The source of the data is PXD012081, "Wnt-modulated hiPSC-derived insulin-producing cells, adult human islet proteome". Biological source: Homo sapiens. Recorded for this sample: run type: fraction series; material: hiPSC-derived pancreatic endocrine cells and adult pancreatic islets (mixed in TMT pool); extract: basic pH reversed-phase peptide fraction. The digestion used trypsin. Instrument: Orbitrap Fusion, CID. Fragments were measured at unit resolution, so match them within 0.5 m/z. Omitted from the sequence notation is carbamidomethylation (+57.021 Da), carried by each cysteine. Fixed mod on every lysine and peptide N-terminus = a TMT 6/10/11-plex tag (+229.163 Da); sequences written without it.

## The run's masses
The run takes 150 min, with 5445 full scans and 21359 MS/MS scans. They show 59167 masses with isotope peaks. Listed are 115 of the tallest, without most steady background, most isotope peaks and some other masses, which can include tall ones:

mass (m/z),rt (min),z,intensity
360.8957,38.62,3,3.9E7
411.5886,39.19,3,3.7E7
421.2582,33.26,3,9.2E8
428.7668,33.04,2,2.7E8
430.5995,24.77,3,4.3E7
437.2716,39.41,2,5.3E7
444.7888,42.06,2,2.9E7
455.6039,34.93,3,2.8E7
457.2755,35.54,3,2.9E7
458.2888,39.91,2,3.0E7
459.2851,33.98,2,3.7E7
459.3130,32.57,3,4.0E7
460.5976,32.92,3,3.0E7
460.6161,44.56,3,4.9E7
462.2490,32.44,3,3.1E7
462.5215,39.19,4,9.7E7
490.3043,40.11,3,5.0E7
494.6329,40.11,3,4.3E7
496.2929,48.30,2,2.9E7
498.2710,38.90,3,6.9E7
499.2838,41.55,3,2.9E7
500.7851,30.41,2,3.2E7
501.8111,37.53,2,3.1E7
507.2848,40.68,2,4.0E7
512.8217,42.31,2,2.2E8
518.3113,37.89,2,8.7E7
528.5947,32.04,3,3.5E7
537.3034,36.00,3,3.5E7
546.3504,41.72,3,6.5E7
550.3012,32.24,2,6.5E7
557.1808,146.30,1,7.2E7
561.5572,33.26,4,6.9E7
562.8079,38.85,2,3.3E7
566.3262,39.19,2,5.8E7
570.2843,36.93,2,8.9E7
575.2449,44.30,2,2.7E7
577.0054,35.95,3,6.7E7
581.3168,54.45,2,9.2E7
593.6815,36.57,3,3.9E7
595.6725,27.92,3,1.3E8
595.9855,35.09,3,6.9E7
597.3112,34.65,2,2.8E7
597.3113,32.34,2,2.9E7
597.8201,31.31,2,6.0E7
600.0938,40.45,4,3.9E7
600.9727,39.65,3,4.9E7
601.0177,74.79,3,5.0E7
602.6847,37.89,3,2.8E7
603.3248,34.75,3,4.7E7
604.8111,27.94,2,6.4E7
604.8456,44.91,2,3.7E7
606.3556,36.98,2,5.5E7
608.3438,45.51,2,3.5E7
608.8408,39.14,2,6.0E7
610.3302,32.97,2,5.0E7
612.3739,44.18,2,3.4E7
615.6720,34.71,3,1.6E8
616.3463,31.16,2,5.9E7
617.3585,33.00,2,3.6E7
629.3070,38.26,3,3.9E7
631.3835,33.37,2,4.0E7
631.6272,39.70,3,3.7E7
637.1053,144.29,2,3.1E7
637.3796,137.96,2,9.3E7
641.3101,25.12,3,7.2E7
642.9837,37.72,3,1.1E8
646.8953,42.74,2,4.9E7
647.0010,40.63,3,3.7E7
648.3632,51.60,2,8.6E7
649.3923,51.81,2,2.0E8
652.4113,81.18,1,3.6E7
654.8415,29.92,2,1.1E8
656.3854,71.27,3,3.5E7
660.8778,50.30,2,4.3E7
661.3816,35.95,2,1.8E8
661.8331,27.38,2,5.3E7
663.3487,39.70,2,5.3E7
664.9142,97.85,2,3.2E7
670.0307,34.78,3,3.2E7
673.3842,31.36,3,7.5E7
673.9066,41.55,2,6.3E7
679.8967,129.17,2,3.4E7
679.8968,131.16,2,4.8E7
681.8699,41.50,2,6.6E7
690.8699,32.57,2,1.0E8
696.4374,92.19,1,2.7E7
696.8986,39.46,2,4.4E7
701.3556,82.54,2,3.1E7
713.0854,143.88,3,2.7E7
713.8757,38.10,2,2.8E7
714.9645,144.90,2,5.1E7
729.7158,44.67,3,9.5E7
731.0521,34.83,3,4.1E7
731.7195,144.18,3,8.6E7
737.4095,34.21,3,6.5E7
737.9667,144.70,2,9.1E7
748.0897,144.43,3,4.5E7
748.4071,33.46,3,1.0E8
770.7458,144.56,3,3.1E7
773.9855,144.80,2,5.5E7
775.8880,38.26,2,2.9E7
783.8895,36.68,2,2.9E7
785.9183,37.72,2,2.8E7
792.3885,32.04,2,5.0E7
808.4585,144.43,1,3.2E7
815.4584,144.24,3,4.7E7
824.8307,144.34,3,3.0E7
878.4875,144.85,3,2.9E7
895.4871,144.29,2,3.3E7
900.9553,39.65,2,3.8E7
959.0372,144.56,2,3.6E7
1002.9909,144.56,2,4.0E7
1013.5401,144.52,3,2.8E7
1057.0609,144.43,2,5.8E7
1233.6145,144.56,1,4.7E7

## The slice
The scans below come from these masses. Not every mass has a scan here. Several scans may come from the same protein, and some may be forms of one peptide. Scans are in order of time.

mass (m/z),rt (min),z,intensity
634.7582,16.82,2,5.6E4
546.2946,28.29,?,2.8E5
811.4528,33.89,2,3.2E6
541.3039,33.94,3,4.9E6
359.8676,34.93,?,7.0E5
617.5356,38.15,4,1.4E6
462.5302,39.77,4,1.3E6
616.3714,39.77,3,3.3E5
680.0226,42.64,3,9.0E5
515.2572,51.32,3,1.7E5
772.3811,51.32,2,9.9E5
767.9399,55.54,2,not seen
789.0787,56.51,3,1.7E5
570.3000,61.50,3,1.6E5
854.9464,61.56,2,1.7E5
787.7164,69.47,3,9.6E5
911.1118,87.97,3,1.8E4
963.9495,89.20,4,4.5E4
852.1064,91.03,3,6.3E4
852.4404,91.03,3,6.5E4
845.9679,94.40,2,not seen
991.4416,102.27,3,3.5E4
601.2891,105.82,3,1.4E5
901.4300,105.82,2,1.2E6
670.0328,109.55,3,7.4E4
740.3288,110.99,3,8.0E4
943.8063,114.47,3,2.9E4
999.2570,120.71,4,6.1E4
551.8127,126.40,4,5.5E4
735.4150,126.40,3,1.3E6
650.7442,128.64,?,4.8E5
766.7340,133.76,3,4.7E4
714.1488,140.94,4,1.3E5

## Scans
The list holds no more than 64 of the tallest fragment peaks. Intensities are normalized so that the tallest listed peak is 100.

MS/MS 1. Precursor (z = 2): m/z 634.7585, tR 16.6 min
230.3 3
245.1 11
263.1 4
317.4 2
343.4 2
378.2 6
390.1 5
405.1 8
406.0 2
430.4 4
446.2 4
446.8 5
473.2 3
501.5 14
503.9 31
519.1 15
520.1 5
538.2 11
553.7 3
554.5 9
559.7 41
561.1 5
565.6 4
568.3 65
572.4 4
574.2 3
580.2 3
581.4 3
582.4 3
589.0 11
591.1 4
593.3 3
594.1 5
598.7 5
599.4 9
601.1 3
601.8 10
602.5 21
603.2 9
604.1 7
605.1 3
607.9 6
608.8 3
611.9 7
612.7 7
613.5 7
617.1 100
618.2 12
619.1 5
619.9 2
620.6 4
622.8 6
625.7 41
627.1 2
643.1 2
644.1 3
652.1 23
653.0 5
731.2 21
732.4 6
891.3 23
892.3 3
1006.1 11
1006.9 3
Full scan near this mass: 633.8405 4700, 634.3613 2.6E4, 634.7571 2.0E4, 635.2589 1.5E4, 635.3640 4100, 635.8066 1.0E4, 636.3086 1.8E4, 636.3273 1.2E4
Labelled peaks: y2 +ED (263.1), y4 +CD (538.2), y5 +N (652.1), b1 +C (390.1), b2 +N (503.9), b3 +I (617.1), b4 +N (731.2), b5 +C (891.3), y2-H2O (245.1), a3 (589.0), parent-H2O^2 (625.7), b3 13C (618.2), y5 13C (653.0), b4 13C (732.4), b5 13C (892.3)
Putative peptide: CNINCDED [very strong]
From: Alpha-N-acetylgalactosaminidase (NAGA, P17050)

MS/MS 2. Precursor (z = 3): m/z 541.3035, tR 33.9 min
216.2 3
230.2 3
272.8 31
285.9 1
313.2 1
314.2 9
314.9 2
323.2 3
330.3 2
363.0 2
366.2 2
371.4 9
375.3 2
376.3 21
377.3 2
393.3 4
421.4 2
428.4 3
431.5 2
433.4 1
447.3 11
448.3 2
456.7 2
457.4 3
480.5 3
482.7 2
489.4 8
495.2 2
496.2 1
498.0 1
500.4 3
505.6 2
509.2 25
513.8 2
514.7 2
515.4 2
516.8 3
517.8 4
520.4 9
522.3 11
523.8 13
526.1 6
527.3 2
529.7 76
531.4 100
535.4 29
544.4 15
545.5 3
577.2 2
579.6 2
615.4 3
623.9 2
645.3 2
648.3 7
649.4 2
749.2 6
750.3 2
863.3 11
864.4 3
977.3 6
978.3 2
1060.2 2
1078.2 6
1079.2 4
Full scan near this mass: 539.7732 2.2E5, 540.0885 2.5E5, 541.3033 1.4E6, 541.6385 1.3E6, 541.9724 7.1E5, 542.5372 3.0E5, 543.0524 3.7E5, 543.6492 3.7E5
Labelled peaks: y1 +K (376.3), y2 +A (447.3), y3 +P (544.4), y3^2 (272.8), y4 +T (645.3), y4^2 (323.2), y8^2 (523.8), b1 +Y (393.3), b4 +PSA (648.3), b5 +T (749.2), b6 +N (863.3), b7 +N (977.3), b10^2 +TPA (623.9), y5-H2O^2 (371.4), parent-H2O^3 (535.4), y1 13C (377.3), y2 13C (448.3), y3 13C (545.5), b4 13C (649.4), b5 13C (750.3), b6 13C (864.4), b7 13C (978.3)
Putative peptide: YPSATNNTPAK [very strong]
From: Gem-associated protein 5 (GEMIN5, Q8TEQ6)

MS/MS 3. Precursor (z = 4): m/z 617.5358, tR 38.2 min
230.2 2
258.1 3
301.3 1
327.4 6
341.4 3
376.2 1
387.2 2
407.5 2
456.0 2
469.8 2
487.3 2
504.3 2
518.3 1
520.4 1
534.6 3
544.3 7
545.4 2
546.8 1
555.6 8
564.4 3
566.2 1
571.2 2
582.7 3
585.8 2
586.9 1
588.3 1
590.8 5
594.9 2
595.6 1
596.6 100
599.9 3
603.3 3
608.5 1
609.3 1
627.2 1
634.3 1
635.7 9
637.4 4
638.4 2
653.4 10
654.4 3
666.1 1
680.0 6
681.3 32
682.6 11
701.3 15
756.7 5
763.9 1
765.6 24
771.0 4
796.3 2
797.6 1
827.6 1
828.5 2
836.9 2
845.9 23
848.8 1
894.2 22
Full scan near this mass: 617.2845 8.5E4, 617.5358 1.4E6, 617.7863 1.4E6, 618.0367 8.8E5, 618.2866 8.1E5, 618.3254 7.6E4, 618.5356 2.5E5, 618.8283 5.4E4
Labelled peaks: y6^2 (407.5), y9^2 +PAQ (555.6), y10^2 +C (635.7), y11^2 +M (701.3), y12^2 +E (765.6), y13^2 +C (845.9), y14^2 +P (894.2), y14^3 (596.6), b3 +AWG (544.3), b4 +H (681.3), b4^2 (341.4), b8^2 (599.9), b9^2 +C (680.0), y4-NH3 (571.2), a4 (653.4), b3 13C (545.4)
Putative peptide: AWGHPCEMCPAQPQPCRR [very strong]
From: Fibrillin-2 (FBN2, P35556)

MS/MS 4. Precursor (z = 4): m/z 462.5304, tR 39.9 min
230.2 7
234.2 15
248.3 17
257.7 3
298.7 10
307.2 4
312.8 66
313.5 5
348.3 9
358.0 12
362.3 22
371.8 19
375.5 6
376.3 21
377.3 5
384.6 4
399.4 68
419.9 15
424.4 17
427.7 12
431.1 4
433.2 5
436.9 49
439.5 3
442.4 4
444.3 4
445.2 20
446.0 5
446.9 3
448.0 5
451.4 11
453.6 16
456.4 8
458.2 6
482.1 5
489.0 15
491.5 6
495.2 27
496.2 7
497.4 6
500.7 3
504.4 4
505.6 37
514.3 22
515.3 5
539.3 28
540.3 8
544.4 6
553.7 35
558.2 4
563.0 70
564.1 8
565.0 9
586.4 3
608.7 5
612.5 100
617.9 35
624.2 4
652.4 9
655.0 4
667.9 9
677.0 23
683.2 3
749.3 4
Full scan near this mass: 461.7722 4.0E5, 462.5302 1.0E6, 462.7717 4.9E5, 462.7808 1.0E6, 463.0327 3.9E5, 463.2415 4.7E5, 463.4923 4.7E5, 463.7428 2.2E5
Labelled peaks: y1 +K (376.3), y2 +Y (539.3), y3 +L (652.4), y4^2 +K (505.6), y5^2 +D (563.0), y6^2 +V (612.5), y7^2 +E (677.0), b2 +QH (495.2), b2^2 (248.3), b3 +E (624.2), b3^2 (312.8), b4^2 +V (362.3), b5^2 +D (419.9), b6^3 +K (399.4), b7^2 +L (655.0), b7^3 (436.9), y1 13C (377.3), b2 13C (496.2), y2 13C (540.3)
Putative peptide: QHEVDKLYK [very strong]
From: Vacuolar protein sorting-associated protein 33B (VPS33B, Q9H267)

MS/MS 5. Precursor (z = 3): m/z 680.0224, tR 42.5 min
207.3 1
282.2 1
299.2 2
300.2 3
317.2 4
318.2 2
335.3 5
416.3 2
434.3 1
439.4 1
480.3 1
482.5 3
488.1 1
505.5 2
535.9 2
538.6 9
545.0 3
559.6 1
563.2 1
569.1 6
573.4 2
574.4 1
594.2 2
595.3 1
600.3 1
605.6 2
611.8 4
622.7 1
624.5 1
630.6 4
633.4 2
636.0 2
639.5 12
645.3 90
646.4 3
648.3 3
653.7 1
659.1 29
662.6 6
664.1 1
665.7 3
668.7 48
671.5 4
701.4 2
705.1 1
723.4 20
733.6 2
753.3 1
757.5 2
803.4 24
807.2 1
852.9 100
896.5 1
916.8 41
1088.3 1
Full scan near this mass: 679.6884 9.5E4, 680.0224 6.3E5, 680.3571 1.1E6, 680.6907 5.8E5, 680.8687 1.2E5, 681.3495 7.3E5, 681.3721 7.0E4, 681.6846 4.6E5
Labelled peaks: y3 +QTS (335.3), y6 +ECV (723.4), b3 +ETI (573.4), b9^2 (803.4), b10^2 +V (852.9), b11^2 +Q (916.8), y3-H2O (317.2), b3 13C (574.4)
Putative peptide: ETIQQEKECVQTS [very strong]
From: Thymosin beta-15A (TMSB15A, P0CG34)

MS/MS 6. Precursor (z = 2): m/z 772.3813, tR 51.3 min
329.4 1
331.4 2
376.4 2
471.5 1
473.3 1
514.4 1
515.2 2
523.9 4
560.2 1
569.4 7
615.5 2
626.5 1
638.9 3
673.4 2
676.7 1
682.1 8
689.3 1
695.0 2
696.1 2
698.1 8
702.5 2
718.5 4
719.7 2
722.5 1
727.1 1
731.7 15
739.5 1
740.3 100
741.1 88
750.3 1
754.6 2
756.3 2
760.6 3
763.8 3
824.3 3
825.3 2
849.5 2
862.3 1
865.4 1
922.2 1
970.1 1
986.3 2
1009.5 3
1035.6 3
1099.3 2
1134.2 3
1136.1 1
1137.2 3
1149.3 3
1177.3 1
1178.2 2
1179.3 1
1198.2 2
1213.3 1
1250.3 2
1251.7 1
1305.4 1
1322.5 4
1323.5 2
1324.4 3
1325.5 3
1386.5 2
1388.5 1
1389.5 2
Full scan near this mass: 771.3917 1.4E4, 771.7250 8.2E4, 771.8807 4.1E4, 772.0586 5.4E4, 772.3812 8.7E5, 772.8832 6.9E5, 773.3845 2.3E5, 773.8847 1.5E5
Labelled peaks: y7 (702.5), y8 +F (849.5), y9 +C (1009.5), b5-H2O (824.3)
Putative peptide: TGM(ox)CFSGLVNGR [strong]
From: Fibrillin-2 (FBN2, P35556)

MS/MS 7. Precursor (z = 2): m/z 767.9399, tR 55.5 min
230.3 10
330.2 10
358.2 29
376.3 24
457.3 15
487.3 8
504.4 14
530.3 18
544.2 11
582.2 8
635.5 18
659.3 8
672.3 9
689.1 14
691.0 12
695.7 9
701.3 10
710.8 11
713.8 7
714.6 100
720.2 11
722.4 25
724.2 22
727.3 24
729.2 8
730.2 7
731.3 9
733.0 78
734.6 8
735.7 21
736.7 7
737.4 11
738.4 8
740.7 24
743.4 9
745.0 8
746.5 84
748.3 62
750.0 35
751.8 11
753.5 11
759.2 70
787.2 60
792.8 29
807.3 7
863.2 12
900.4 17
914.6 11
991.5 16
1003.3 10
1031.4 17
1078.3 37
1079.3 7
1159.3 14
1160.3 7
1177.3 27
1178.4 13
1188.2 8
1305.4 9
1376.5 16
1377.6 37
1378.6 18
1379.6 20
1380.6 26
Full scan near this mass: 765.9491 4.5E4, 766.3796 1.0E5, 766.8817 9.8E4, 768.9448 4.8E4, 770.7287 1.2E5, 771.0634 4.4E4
Labelled peaks: y1 +K (376.3), y2 +Q (504.4), y3 +M (635.5), y4 +L (748.3), y5 +D (863.2), y6 +Q (991.5), y7 +S (1078.3), y8 +V (1177.3), b2 +QV (457.3), b3 +S (544.2), b4 +Q (672.3), b5 +D (787.2), b6 +L (900.4), b7 +M (1031.4), b8 +Q (1159.3), y4-NH3 (731.3), a1 (330.2), b1 or y1-H2O (358.2), parent-H2O^2 (759.2), y7 13C (1079.3), b8 13C (1160.3), y8 13C (1178.4)
Putative peptide: QVSQDLMQK [very strong]
From: FAST kinase domain-containing protein 5, mitochondrial (FASTKD5, Q7L8L6)

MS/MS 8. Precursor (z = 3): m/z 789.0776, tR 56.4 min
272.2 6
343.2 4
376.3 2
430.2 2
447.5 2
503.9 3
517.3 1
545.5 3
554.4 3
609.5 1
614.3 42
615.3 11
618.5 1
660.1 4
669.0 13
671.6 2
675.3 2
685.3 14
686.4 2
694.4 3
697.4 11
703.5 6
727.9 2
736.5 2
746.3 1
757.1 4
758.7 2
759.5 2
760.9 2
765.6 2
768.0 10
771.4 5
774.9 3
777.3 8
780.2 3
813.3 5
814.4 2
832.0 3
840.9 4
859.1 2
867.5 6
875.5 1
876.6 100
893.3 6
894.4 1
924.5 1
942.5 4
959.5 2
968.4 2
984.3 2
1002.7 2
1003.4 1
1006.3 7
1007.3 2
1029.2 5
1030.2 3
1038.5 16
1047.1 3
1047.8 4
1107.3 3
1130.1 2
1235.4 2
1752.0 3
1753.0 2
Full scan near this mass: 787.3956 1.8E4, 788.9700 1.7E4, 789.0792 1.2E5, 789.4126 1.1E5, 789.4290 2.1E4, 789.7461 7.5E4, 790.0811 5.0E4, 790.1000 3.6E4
Labelled peaks: y2 +PR (272.2), y6 (614.3), y7 +A (685.3), y8 +Q (813.3), y9 +E (942.5), b5 (697.4), b7 +PV (893.3), b11^2 (669.0), b14^2 +SEQ (840.9), b15 +A (1752.0), b15^2 (876.6), b17^2 +PS (968.4), b19^2 +SA (1047.8), b12-H2O^2 (703.5), b13-H2O^2 (768.0), b14-H2O^2 (832.0), b15-H2O^2 (867.5), b19-H2O^2 (1038.5), b13^2 or y15-H2O^2 (777.3), y6 13C (615.3), y7 13C (686.4), y8 13C (814.4), b7 13C (894.4), b15 13C (1753.0)
Putative peptide: GPPSEPVLTQTSEQAPSSAPR [very strong]
From: Receptor-type tyrosine-protein phosphatase delta (PTPRD, P23468)

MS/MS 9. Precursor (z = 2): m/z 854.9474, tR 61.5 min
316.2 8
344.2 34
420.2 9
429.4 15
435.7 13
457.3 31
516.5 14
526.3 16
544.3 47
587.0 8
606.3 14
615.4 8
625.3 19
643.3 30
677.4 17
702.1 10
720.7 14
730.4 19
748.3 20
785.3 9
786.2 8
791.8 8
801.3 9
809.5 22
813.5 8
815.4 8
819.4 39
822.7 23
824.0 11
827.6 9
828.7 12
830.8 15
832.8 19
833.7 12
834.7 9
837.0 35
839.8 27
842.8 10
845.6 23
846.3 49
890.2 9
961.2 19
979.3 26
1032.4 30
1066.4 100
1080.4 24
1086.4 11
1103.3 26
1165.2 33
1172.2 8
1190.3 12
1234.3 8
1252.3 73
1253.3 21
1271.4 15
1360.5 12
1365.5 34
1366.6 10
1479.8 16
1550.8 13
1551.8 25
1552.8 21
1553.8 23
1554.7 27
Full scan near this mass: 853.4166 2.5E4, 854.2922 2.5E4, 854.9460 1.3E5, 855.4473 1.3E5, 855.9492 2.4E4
Labelled peaks: y4 (420.2), y6 +SV (606.3), y7 +A (677.4), y8 +A (748.3), y9 +A (819.4), y10 +C (979.3), y11 +S (1066.4), y12 +V (1165.2), y13 +S (1252.3), y14 +L (1365.5), b1 +N (344.2), b2 +L (457.3), b3 +S (544.3), b4 +V (643.3), b5 +S (730.4), b6 +C (890.2), b8 +AA (1032.4), b9 +A (1103.3), b10 +S (1190.3), b12 +VA (1360.5), y9-H2O (801.3), y13-H2O (1234.3), b3-H2O (526.3), b4-H2O (625.3), b9-NH3 (1086.4), b10-H2O (1172.2), b11-H2O (1271.4), a1 (316.2), a2 (429.4), a4 (615.4), b7 or y10-H2O (961.2), parent-H2O^2 (845.6), y13 13C (1253.3), y14 13C (1366.6)
Putative peptide: NLSVSCAAASVASSR [very strong]
From: Endoribonuclease Dicer (DICER1, Q9UPY3)

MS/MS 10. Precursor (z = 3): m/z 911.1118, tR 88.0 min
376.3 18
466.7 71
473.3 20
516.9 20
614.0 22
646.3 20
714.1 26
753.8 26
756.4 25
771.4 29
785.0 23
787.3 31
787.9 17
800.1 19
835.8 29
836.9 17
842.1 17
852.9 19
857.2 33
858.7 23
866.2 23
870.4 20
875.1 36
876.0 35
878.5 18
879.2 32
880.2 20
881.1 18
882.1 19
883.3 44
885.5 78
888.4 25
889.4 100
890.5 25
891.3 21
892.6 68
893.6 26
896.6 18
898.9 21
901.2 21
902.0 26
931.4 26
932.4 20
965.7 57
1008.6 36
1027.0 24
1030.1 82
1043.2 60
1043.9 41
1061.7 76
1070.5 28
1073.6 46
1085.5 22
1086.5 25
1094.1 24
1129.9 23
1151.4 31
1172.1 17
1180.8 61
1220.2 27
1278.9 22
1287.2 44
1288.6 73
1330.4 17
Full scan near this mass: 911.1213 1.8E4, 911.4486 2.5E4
Labelled peaks: y20^2 (1151.4), b4 (646.3), b11^2 (756.4), b12^2 +G (785.0), b16^2 (1027.0), b17^2 +S (1070.5), b14-H2O^2 (901.2), b17-H2O^2 (1061.7)
Putative peptide: AESELREPELQGYSAYSVSACR [moderate]; alternatively MAVDIEYRYNCMAPSLRQER [very weak]
More than one sequence is compatible with the scan.
From: Acid-sensing ion channel 4 (ASIC4, Q96FT7), if the peptide is right

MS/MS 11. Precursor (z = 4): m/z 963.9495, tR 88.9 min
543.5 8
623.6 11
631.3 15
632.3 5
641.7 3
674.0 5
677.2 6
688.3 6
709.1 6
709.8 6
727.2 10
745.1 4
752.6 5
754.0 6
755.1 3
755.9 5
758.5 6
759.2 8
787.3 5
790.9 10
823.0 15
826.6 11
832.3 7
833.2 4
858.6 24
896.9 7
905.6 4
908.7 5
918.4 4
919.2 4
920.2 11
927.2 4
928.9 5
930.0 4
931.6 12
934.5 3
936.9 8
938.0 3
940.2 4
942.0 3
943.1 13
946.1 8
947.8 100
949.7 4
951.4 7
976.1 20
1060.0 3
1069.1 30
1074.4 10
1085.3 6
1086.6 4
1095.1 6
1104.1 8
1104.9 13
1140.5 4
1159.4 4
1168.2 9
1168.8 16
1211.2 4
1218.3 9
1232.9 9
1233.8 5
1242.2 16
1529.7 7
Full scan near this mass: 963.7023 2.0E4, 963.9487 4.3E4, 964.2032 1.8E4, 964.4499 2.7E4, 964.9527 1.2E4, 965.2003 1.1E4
Labelled peaks: y4 (631.3), y6^2 +PK (543.5), y7^2 +C (623.6), y9^2 +EE (752.6), y12^2 +TEC (947.8), y13^2 +G (976.1), y14^2 +W (1069.1), y15^2 +A (1104.9), y17^2 +GA (1168.8), y18^2 +V (1218.3), b10^2 (759.2), b12^2 +GA (823.0), b13^2 +A (858.6), b14^2 +W (951.4), b17^2 +GTE (1095.1), y4 13C (632.3)
Putative peptide: FRM(ox)DACCCAVGAAWGTECEECPKPGTK selected as M+1 [very strong]
From: Fibrillin-2 (FBN2, P35556)

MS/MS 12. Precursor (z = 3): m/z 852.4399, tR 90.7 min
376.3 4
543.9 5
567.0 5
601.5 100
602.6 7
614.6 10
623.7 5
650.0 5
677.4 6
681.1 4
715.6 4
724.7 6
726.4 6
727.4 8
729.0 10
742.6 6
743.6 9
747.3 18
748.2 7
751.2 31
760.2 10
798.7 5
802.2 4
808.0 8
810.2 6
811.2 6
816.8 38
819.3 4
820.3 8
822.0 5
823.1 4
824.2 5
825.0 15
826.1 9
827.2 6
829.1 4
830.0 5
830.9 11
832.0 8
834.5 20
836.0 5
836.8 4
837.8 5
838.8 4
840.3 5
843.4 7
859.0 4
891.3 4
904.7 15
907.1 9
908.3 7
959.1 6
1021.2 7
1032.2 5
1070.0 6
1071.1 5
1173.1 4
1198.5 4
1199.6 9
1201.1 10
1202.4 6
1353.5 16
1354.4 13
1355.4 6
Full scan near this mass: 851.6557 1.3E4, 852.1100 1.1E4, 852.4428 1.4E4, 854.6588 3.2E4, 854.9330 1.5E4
Labelled peaks: y1 +K (376.3), y4 +PNC (747.3), y5 +C (907.1), y8 +PWY (1353.5), y8^2 (677.4), y11^2 +AED (834.5), b7^2 (601.5), b11^2 (904.7), y4 13C (748.2), y8 13C (1354.4)
Putative peptide: EKLGAEDPWYCPNCK selected as M+1 [very strong]
From: Ubiquitin carboxyl-terminal hydrolase 15 (USP15, Q9Y4E8)

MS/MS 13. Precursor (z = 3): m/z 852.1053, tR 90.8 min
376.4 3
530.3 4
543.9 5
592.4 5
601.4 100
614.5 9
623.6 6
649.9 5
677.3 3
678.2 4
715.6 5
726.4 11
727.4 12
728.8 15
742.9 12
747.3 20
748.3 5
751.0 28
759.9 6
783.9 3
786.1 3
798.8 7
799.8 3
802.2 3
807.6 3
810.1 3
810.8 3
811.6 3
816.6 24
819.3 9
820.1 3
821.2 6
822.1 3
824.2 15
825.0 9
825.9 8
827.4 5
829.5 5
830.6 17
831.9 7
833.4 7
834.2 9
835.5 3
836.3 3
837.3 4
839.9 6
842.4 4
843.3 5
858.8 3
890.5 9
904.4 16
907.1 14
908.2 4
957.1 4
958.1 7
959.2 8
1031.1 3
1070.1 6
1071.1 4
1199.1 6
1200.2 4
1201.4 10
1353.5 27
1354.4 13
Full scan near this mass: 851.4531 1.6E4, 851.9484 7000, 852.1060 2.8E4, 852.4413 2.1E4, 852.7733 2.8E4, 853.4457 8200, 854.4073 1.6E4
Labelled peaks: y4 (747.3), y5 +C (907.1), y8 +PWY (1353.5), y8^2 (677.3), b3 +EKL (829.5), b7 (1201.4), b7^2 (601.4), b9^2 +PW (742.9), b10^2 +Y (824.2), b11^2 +C (904.4), y4 13C (748.3), y5 13C (908.2), y8 13C (1354.4)
Putative peptide: EKLGAEDPWYCPNCK [very strong]
From: Ubiquitin carboxyl-terminal hydrolase 15 (USP15, Q9Y4E8)

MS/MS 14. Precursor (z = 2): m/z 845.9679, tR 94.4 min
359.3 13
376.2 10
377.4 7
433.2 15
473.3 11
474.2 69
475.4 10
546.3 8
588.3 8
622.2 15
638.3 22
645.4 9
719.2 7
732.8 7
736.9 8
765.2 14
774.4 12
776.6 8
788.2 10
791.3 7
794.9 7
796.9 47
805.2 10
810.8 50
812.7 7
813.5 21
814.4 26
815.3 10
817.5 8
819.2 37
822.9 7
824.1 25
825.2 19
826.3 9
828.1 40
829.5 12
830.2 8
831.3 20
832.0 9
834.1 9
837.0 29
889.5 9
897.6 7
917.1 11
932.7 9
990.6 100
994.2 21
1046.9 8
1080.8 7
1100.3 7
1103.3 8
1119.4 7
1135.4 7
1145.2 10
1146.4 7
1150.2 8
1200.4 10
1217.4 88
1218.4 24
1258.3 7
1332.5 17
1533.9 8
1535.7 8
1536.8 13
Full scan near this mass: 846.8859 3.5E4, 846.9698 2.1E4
Labelled peaks: y1 +K (376.2), y2 +G (433.2), y3 +L (546.3), y4 +V (645.4), y5 +E (774.4), y7 +SE (990.6), y9 +NL (1217.4), y10 +N(deam) (1332.5), b2 +EN(deam) (474.2), b3 +N (588.3), b5 +LS (788.2), b9 (1258.3), b1 or y1-NH3 (359.3), parent-H2O^2 (837.0), y9 13C (1218.4)
Putative peptide: EN(deam)NLSEEVLGK [weak]; alternatively ENN(deam)LSEEVLGK [weak]
These differ only in where the modification sits.
From: Disks large-associated protein 4 (DLGAP4, Q9Y2H0)

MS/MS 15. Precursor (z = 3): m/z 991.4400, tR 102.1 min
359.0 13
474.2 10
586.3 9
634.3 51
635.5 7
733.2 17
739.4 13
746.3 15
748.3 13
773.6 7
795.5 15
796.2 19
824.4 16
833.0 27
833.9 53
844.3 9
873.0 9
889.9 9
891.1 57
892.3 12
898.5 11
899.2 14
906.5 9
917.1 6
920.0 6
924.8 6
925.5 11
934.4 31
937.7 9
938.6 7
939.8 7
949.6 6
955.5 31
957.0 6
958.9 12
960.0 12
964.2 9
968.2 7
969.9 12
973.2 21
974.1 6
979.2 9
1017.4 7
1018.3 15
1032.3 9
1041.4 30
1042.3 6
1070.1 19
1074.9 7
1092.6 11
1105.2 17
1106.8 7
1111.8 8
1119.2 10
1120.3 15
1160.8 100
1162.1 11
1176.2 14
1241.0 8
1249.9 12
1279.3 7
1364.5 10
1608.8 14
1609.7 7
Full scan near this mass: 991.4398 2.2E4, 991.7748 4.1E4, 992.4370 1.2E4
Labelled peaks: y3 +PSR (359.0), y4 +D (474.2), y5 +C (634.3), y6 +V (733.2), y8 +GT (891.1), y10 +DV (1105.2), y11 +A (1176.2), y13 +GM (1364.5), y14^2 +L (739.4), b3 +QDL (586.3), b4 +C (746.3), b7 +GSQ (1018.3), b8 +T (1119.2), b9 +C (1279.3), b11^2 +DT (748.3), b13^2 +LG (833.0), b14^2 +M (899.2), b15^2 +A (934.4), b17^2 +DV (1041.4), b18^2 +G (1070.1), b19^2 +T (1120.3), b21^2 +VC (1249.9), y9-NH3 (973.2), b13-H2O^2 (824.4), b14-H2O^2 (889.9), b15-H2O^2 (925.5), b17-H2O^2 (1032.3), b20-H2O^2 (1160.8), b21-H2O^2 (1241.0), y8 13C (892.3), y9-NH3 13C (974.1)
Putative peptide: QDLCGSQTCDTLGMADVGTVCDPSR [very strong]
From: A disintegrin and metalloproteinase with thrombospondin motifs 1 (ADAMTS1, Q9UHI8)

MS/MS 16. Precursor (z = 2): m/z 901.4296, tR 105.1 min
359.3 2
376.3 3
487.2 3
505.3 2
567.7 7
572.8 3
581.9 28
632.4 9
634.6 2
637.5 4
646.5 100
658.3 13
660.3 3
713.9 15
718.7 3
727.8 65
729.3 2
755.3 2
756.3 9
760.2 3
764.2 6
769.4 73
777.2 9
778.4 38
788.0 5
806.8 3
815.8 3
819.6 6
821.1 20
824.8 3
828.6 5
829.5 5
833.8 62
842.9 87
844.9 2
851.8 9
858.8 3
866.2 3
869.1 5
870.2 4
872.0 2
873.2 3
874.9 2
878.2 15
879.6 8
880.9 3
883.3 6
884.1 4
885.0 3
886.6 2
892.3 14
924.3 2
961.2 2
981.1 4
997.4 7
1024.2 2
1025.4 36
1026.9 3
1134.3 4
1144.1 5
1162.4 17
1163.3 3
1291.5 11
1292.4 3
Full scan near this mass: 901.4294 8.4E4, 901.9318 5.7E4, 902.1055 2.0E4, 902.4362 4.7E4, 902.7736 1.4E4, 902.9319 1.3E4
Labelled peaks: y6 (777.2), y7 +F (924.3), b4 (658.3), b5 +Y (821.1), b6 +G (878.2), b7 +F (1025.4), b8 +H (1162.4), b8^2 (581.9), b9 +E (1291.5), b9^2 (646.5), b10^2 +Y (727.8), b11^2 +T (778.4), b12^2 +E (842.9), b11-H2O^2 (769.4), b12-H2O^2 (833.8), a7 (997.4), parent-H2O^2 (892.3), b8 13C (1163.3), b9 13C (1292.4)
Putative peptide: ELGEYGFHEYTEV [very strong]
From: Aldehyde dehydrogenase 1A1 (ALDH1A1, P00352)

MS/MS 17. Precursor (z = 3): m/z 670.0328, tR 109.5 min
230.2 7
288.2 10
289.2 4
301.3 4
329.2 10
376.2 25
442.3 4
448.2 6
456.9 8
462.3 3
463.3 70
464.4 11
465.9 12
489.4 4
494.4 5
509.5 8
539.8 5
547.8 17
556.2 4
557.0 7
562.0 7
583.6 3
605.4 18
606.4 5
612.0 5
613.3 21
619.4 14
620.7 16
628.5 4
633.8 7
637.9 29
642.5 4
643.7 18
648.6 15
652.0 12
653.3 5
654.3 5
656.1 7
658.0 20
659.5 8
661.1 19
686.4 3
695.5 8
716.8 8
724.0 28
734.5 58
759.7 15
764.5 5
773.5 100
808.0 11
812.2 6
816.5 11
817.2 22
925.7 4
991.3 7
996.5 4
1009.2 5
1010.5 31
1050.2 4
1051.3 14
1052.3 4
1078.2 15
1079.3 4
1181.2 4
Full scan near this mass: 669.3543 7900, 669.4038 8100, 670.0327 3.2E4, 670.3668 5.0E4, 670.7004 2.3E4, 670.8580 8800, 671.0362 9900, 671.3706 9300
Labelled peaks: y1 +K (376.2), y2 +S (463.3), y4 +GV (619.4), y7^2 +PVD (465.9), y8^2 +S (509.5), b2 +LV (442.3), b3 +Y (605.4), b7^2 (539.8), b10^2 +PVD (695.5), b11^2 +G (724.0), b12^2 +V (773.5), b13^2 +S (817.2), y7-H2O^2 (456.9), b10-H2O^2 (686.4), b12-H2O^2 (764.5), b13-H2O^2 (808.0), y10^2 or b9^2 (637.9), y5 or b4 (734.5), y2 13C (464.4), b3 13C (606.4)
Putative peptide: LVYEPCSPVDGVSK [very strong]
From: Protein sidekick-2 (SDK2, Q58EX2)

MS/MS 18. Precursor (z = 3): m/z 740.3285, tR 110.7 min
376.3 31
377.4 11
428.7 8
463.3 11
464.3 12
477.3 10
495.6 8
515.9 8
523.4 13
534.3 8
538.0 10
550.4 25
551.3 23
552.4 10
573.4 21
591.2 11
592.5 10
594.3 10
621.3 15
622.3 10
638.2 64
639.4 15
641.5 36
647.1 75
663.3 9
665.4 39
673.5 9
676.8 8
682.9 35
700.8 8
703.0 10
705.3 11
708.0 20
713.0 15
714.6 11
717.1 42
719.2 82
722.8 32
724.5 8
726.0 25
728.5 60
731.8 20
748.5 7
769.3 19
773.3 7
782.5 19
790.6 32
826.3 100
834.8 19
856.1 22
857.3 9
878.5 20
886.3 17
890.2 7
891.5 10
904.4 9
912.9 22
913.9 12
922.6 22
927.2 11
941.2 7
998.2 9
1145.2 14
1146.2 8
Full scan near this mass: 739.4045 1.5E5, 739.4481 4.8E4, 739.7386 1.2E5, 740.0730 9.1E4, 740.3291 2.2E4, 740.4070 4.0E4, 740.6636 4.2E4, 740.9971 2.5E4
Labelled peaks: y1 +K (376.3), y2 +M(ox) (523.4), y3 +D (638.2), y4 +M (769.3), y5 +S (856.1), y5^2 (428.7), y6 +A (927.2), y6^2 (464.3), y7^2 +M(ox) (538.0), b3 +CLC (663.3), b4 +Y (826.3), b5 +D (941.2), b6 +G (998.2), b7^2 +F (573.4), b8^2 +M(ox) (647.1), b10^2 +AS (726.0), b13^2 +MDM(ox) (922.6), y3-NH3 (621.3), b11-H2O^2 (782.5), y1 13C (377.4), y5 13C (857.3)
Putative peptide: CLCYDGFM(ox)ASMDM(ox)K [strong]
From: Fibrillin-2 (FBN2, P35556)

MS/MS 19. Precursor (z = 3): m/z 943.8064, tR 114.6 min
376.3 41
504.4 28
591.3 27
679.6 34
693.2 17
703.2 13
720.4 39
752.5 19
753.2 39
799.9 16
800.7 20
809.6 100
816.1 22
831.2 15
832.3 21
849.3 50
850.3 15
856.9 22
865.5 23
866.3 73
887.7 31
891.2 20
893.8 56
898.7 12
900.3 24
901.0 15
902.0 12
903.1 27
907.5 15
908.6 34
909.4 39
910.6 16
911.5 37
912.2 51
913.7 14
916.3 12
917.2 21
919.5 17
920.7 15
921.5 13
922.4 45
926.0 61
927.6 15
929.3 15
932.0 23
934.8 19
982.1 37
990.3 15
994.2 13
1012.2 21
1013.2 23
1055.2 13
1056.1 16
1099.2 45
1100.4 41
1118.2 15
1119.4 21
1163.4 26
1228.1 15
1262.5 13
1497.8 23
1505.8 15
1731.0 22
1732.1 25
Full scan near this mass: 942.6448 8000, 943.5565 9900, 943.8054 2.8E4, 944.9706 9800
Labelled peaks: y1 +K (376.3), y2 +Q (504.4), y3 +S (591.3), y4 +E (720.4), y5 +E (849.3), y7 +SY (1099.2), b8 (990.3), b11 +QGS (1262.5), b13^2 +LE (753.2), b14^2 +L (809.6), b15 +L (1731.0), b15^2 (866.3), b16^2 +S (909.4), b20^2 (1163.4), y5-NH3 (832.3), b12-H2O^2 (679.6), b17-H2O^2 (982.1), y13^2 or b15-H2O^2 (856.9), y5 13C (850.3), b15 13C (1732.1)
Putative peptide: GTPDSESSQGSLELLSYEESQK [very strong]
From: Unconventional myosin-IXa (MYO9A, B2RTY4)

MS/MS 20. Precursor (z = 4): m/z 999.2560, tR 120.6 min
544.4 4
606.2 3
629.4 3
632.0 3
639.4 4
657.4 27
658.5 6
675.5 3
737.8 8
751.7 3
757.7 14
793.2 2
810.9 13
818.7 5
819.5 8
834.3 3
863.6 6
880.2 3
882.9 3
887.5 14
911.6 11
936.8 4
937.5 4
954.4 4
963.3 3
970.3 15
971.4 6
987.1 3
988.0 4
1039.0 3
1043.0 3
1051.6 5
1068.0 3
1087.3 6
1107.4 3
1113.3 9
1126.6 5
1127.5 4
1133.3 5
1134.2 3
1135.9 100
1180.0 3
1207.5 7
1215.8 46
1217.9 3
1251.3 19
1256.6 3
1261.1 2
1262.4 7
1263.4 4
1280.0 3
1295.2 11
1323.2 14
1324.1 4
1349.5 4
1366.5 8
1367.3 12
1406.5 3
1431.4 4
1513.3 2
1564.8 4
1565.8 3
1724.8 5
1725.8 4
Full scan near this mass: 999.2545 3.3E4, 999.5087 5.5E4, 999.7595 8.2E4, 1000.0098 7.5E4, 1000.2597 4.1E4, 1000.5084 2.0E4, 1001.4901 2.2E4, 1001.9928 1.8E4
Labelled peaks: y5 (793.2), y6 +S (880.2), y8 +NL (1107.4), y13^2 (887.5), y16^2 +QTV (1051.6), y18^2 +PA (1135.9), y18^3 (757.7), y19^2 +C (1215.8), y19^3 (810.9), y20^2 +A (1251.3), y21^2 +S (1295.2), y22^2 +G (1323.2), y23^2 +S (1366.5), y28^3 (1113.3), b4 (657.4), b7 +PSE (970.3), b9 +YE (1262.4), b10 +S (1349.5), b11 +G (1406.5), b14 +SAC (1724.8), b21^2 (1261.1), y23^3 or b15^2 (911.6), b4 13C (658.5), b7 13C (971.4), b9 13C (1263.4)
Putative peptide: LNSLPSEYESGSACPAQTVHYRPINLSSSENK [very strong]
From: Pleckstrin homology domain-containing family A member 5 (PLEKHA5, Q9HAU0)

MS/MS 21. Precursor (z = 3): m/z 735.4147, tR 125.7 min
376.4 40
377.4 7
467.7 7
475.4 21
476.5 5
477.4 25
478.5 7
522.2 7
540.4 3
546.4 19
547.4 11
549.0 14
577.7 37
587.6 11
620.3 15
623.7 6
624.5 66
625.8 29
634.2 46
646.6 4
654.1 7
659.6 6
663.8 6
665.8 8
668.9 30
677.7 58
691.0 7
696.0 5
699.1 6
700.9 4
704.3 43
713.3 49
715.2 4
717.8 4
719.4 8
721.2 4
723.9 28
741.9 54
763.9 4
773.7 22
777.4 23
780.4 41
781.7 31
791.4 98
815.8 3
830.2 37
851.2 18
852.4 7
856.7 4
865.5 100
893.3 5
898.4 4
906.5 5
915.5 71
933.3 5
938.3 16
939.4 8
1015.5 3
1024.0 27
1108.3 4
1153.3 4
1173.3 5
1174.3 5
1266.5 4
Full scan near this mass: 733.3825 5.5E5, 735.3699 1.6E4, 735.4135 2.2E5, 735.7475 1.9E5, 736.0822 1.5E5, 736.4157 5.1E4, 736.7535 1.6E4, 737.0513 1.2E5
Labelled peaks: y1 +K (376.4), y2 +T (477.4), y3 +F (624.5), y5 +GV (780.4), y7 +SA (938.3), b7^2 (549.0), b8^2 +G (577.7), b9^2 +L (634.2), b10^2 +S (677.7), b11^2 +A (713.3), b12^2 +G (741.9), b13^2 +V (791.4), y1 13C (377.4), y2 13C (478.5), y7 13C (939.4)
Putative peptide: RANNTFYGLSAGVFTK [very strong]
From: Aldehyde dehydrogenase 1A1 (ALDH1A1, P00352)

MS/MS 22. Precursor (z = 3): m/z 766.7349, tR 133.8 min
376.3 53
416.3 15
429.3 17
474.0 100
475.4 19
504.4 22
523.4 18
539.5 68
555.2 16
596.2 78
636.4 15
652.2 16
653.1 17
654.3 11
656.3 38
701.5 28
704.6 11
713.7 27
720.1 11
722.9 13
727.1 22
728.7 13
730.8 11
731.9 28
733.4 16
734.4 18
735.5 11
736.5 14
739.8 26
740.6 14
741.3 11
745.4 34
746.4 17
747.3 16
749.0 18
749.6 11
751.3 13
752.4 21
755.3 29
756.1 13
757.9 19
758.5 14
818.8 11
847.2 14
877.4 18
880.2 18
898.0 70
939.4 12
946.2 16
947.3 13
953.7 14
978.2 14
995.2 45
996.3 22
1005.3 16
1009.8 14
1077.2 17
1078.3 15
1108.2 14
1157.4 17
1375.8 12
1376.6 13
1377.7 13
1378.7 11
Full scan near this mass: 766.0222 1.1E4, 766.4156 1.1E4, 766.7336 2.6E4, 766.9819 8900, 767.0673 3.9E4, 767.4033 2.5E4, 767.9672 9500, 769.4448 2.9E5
Labelled peaks: y1 +K (376.3), y2 +Q (504.4), y5 +DNM(ox) (880.2), y6 +D (995.2), b2 +SV (416.3), b5 +PGY (733.4), b6 +N (847.2), b7^2 +V (474.0), b8^2 +M (539.5), b9^2 +I (596.2), b10^2 +L (652.2), b14^2 (898.0), b12-H2O^2 (758.5), y6 13C (996.3)
Putative peptide: SVPGYNVMILDDNM(ox)QK [strong]
From: Acyl-CoA synthetase short-chain family member 3, mitochondrial (ACSS3, Q9H6R3)

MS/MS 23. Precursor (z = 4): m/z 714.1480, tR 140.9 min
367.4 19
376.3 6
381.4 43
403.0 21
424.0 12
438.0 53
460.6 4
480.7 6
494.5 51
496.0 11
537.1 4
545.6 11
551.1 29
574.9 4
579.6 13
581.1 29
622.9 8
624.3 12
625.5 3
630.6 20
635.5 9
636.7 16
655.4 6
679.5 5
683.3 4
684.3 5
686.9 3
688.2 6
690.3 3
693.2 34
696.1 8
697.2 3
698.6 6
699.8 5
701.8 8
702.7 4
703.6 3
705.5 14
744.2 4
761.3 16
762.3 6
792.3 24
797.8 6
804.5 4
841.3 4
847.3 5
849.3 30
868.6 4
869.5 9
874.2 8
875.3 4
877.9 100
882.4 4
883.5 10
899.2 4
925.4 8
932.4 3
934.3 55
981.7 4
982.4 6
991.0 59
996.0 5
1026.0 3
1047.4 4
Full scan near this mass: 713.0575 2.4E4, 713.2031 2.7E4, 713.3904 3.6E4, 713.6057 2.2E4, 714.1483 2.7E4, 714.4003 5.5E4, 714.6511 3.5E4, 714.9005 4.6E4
Labelled peaks: y1 +K (376.3), y2^2 +K (367.4), y3 +A (804.5), y3^2 (403.0), y5^2 +AD (496.0), y6^2 +V (545.6), y7^2 +A (581.1), y8^2 +V (630.6), y10^2 +YC (792.3), y11^2 +N (849.3), y12^2 +G (877.9), y13^2 +L (934.3), y14^2 +L (991.0), b3 +AYC (624.3), b4 +H (761.3), b4^2 (381.4), b5^2 +I (438.0), b6^2 +L (494.5), b7^2 +L (551.1), b9^2 +GN (636.7), b8^2 or y12-H2O^3 (579.6), b4 13C (762.3)
Putative peptide: AYCHILLGNYCVAVADAKK [very strong]
From: Protein SGT1 homolog (SUGT1, Q9Y2Z0)

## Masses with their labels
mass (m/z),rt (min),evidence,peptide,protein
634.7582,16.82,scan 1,CNINCDED,NAGA
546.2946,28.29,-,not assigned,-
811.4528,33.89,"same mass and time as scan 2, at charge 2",YPSATNNTPAK,GEMIN5
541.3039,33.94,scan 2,YPSATNNTPAK,GEMIN5
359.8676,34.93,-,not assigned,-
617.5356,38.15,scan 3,AWGHPCEMCPAQPQPCRR,FBN2
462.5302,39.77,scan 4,QHEVDKLYK,VPS33B
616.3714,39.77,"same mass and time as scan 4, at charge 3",QHEVDKLYK,VPS33B
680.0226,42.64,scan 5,ETIQQEKECVQTS,TMSB15A
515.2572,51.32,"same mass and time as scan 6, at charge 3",TGM(ox)CFSGLVNGR,FBN2
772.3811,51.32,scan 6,TGM(ox)CFSGLVNGR,FBN2
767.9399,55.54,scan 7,QVSQDLMQK,FASTKD5
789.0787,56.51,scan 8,GPPSEPVLTQTSEQAPSSAPR,PTPRD
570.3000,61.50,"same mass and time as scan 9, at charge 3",NLSVSCAAASVASSR,DICER1
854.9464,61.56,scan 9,NLSVSCAAASVASSR,DICER1
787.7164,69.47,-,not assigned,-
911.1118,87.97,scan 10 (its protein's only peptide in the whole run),AESELREPELQGYSAYSVSACR (uncertain),"ASIC4, if the peptide is right (rests on one peptide)"
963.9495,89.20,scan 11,FRM(ox)DACCCAVGAAWGTECEECPKPGTK selected as M+1,FBN2
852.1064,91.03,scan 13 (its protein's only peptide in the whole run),EKLGAEDPWYCPNCK,USP15 (rests on one peptide)
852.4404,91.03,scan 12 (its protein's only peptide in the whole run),EKLGAEDPWYCPNCK selected as M+1,USP15 (rests on one peptide)
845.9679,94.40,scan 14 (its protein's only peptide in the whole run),EN(deam)NLSEEVLGK (site uncertain),DLGAP4 (rests on one peptide)
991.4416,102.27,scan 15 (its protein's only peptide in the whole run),QDLCGSQTCDTLGMADVGTVCDPSR,ADAMTS1 (rests on one peptide)
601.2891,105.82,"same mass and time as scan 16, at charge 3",ELGEYGFHEYTEV,ALDH1A1
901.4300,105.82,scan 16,ELGEYGFHEYTEV,ALDH1A1
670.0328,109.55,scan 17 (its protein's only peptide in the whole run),LVYEPCSPVDGVSK,SDK2 (rests on one peptide)
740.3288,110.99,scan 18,CLCYDGFM(ox)ASMDM(ox)K,FBN2
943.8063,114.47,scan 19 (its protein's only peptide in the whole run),GTPDSESSQGSLELLSYEESQK,MYO9A (rests on one peptide)
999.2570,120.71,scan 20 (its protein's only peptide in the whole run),LNSLPSEYESGSACPAQTVHYRPINLSSSENK,PLEKHA5 (rests on one peptide)
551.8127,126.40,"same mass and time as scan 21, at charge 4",RANNTFYGLSAGVFTK,ALDH1A1
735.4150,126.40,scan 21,RANNTFYGLSAGVFTK,ALDH1A1
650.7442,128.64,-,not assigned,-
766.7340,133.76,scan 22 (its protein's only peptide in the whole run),SVPGYNVMILDDNM(ox)QK,ACSS3 (rests on one peptide)
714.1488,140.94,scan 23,AYCHILLGNYCVAVADAKK,SUGT1

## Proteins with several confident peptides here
- Scans 3, 6, 11 and 18: 4 peptides of Fibrillin-2 (FBN2, P35556). These scans cover residues 246-263, 363-374, 1020-1046 and 1308-1321 of its 2912 residues.
- Scans 16 and 21: 2 peptides of Aldehyde dehydrogenase 1A1 (ALDH1A1, P00352). These scans cover residues 420-435 and 477-489 of its 501 residues.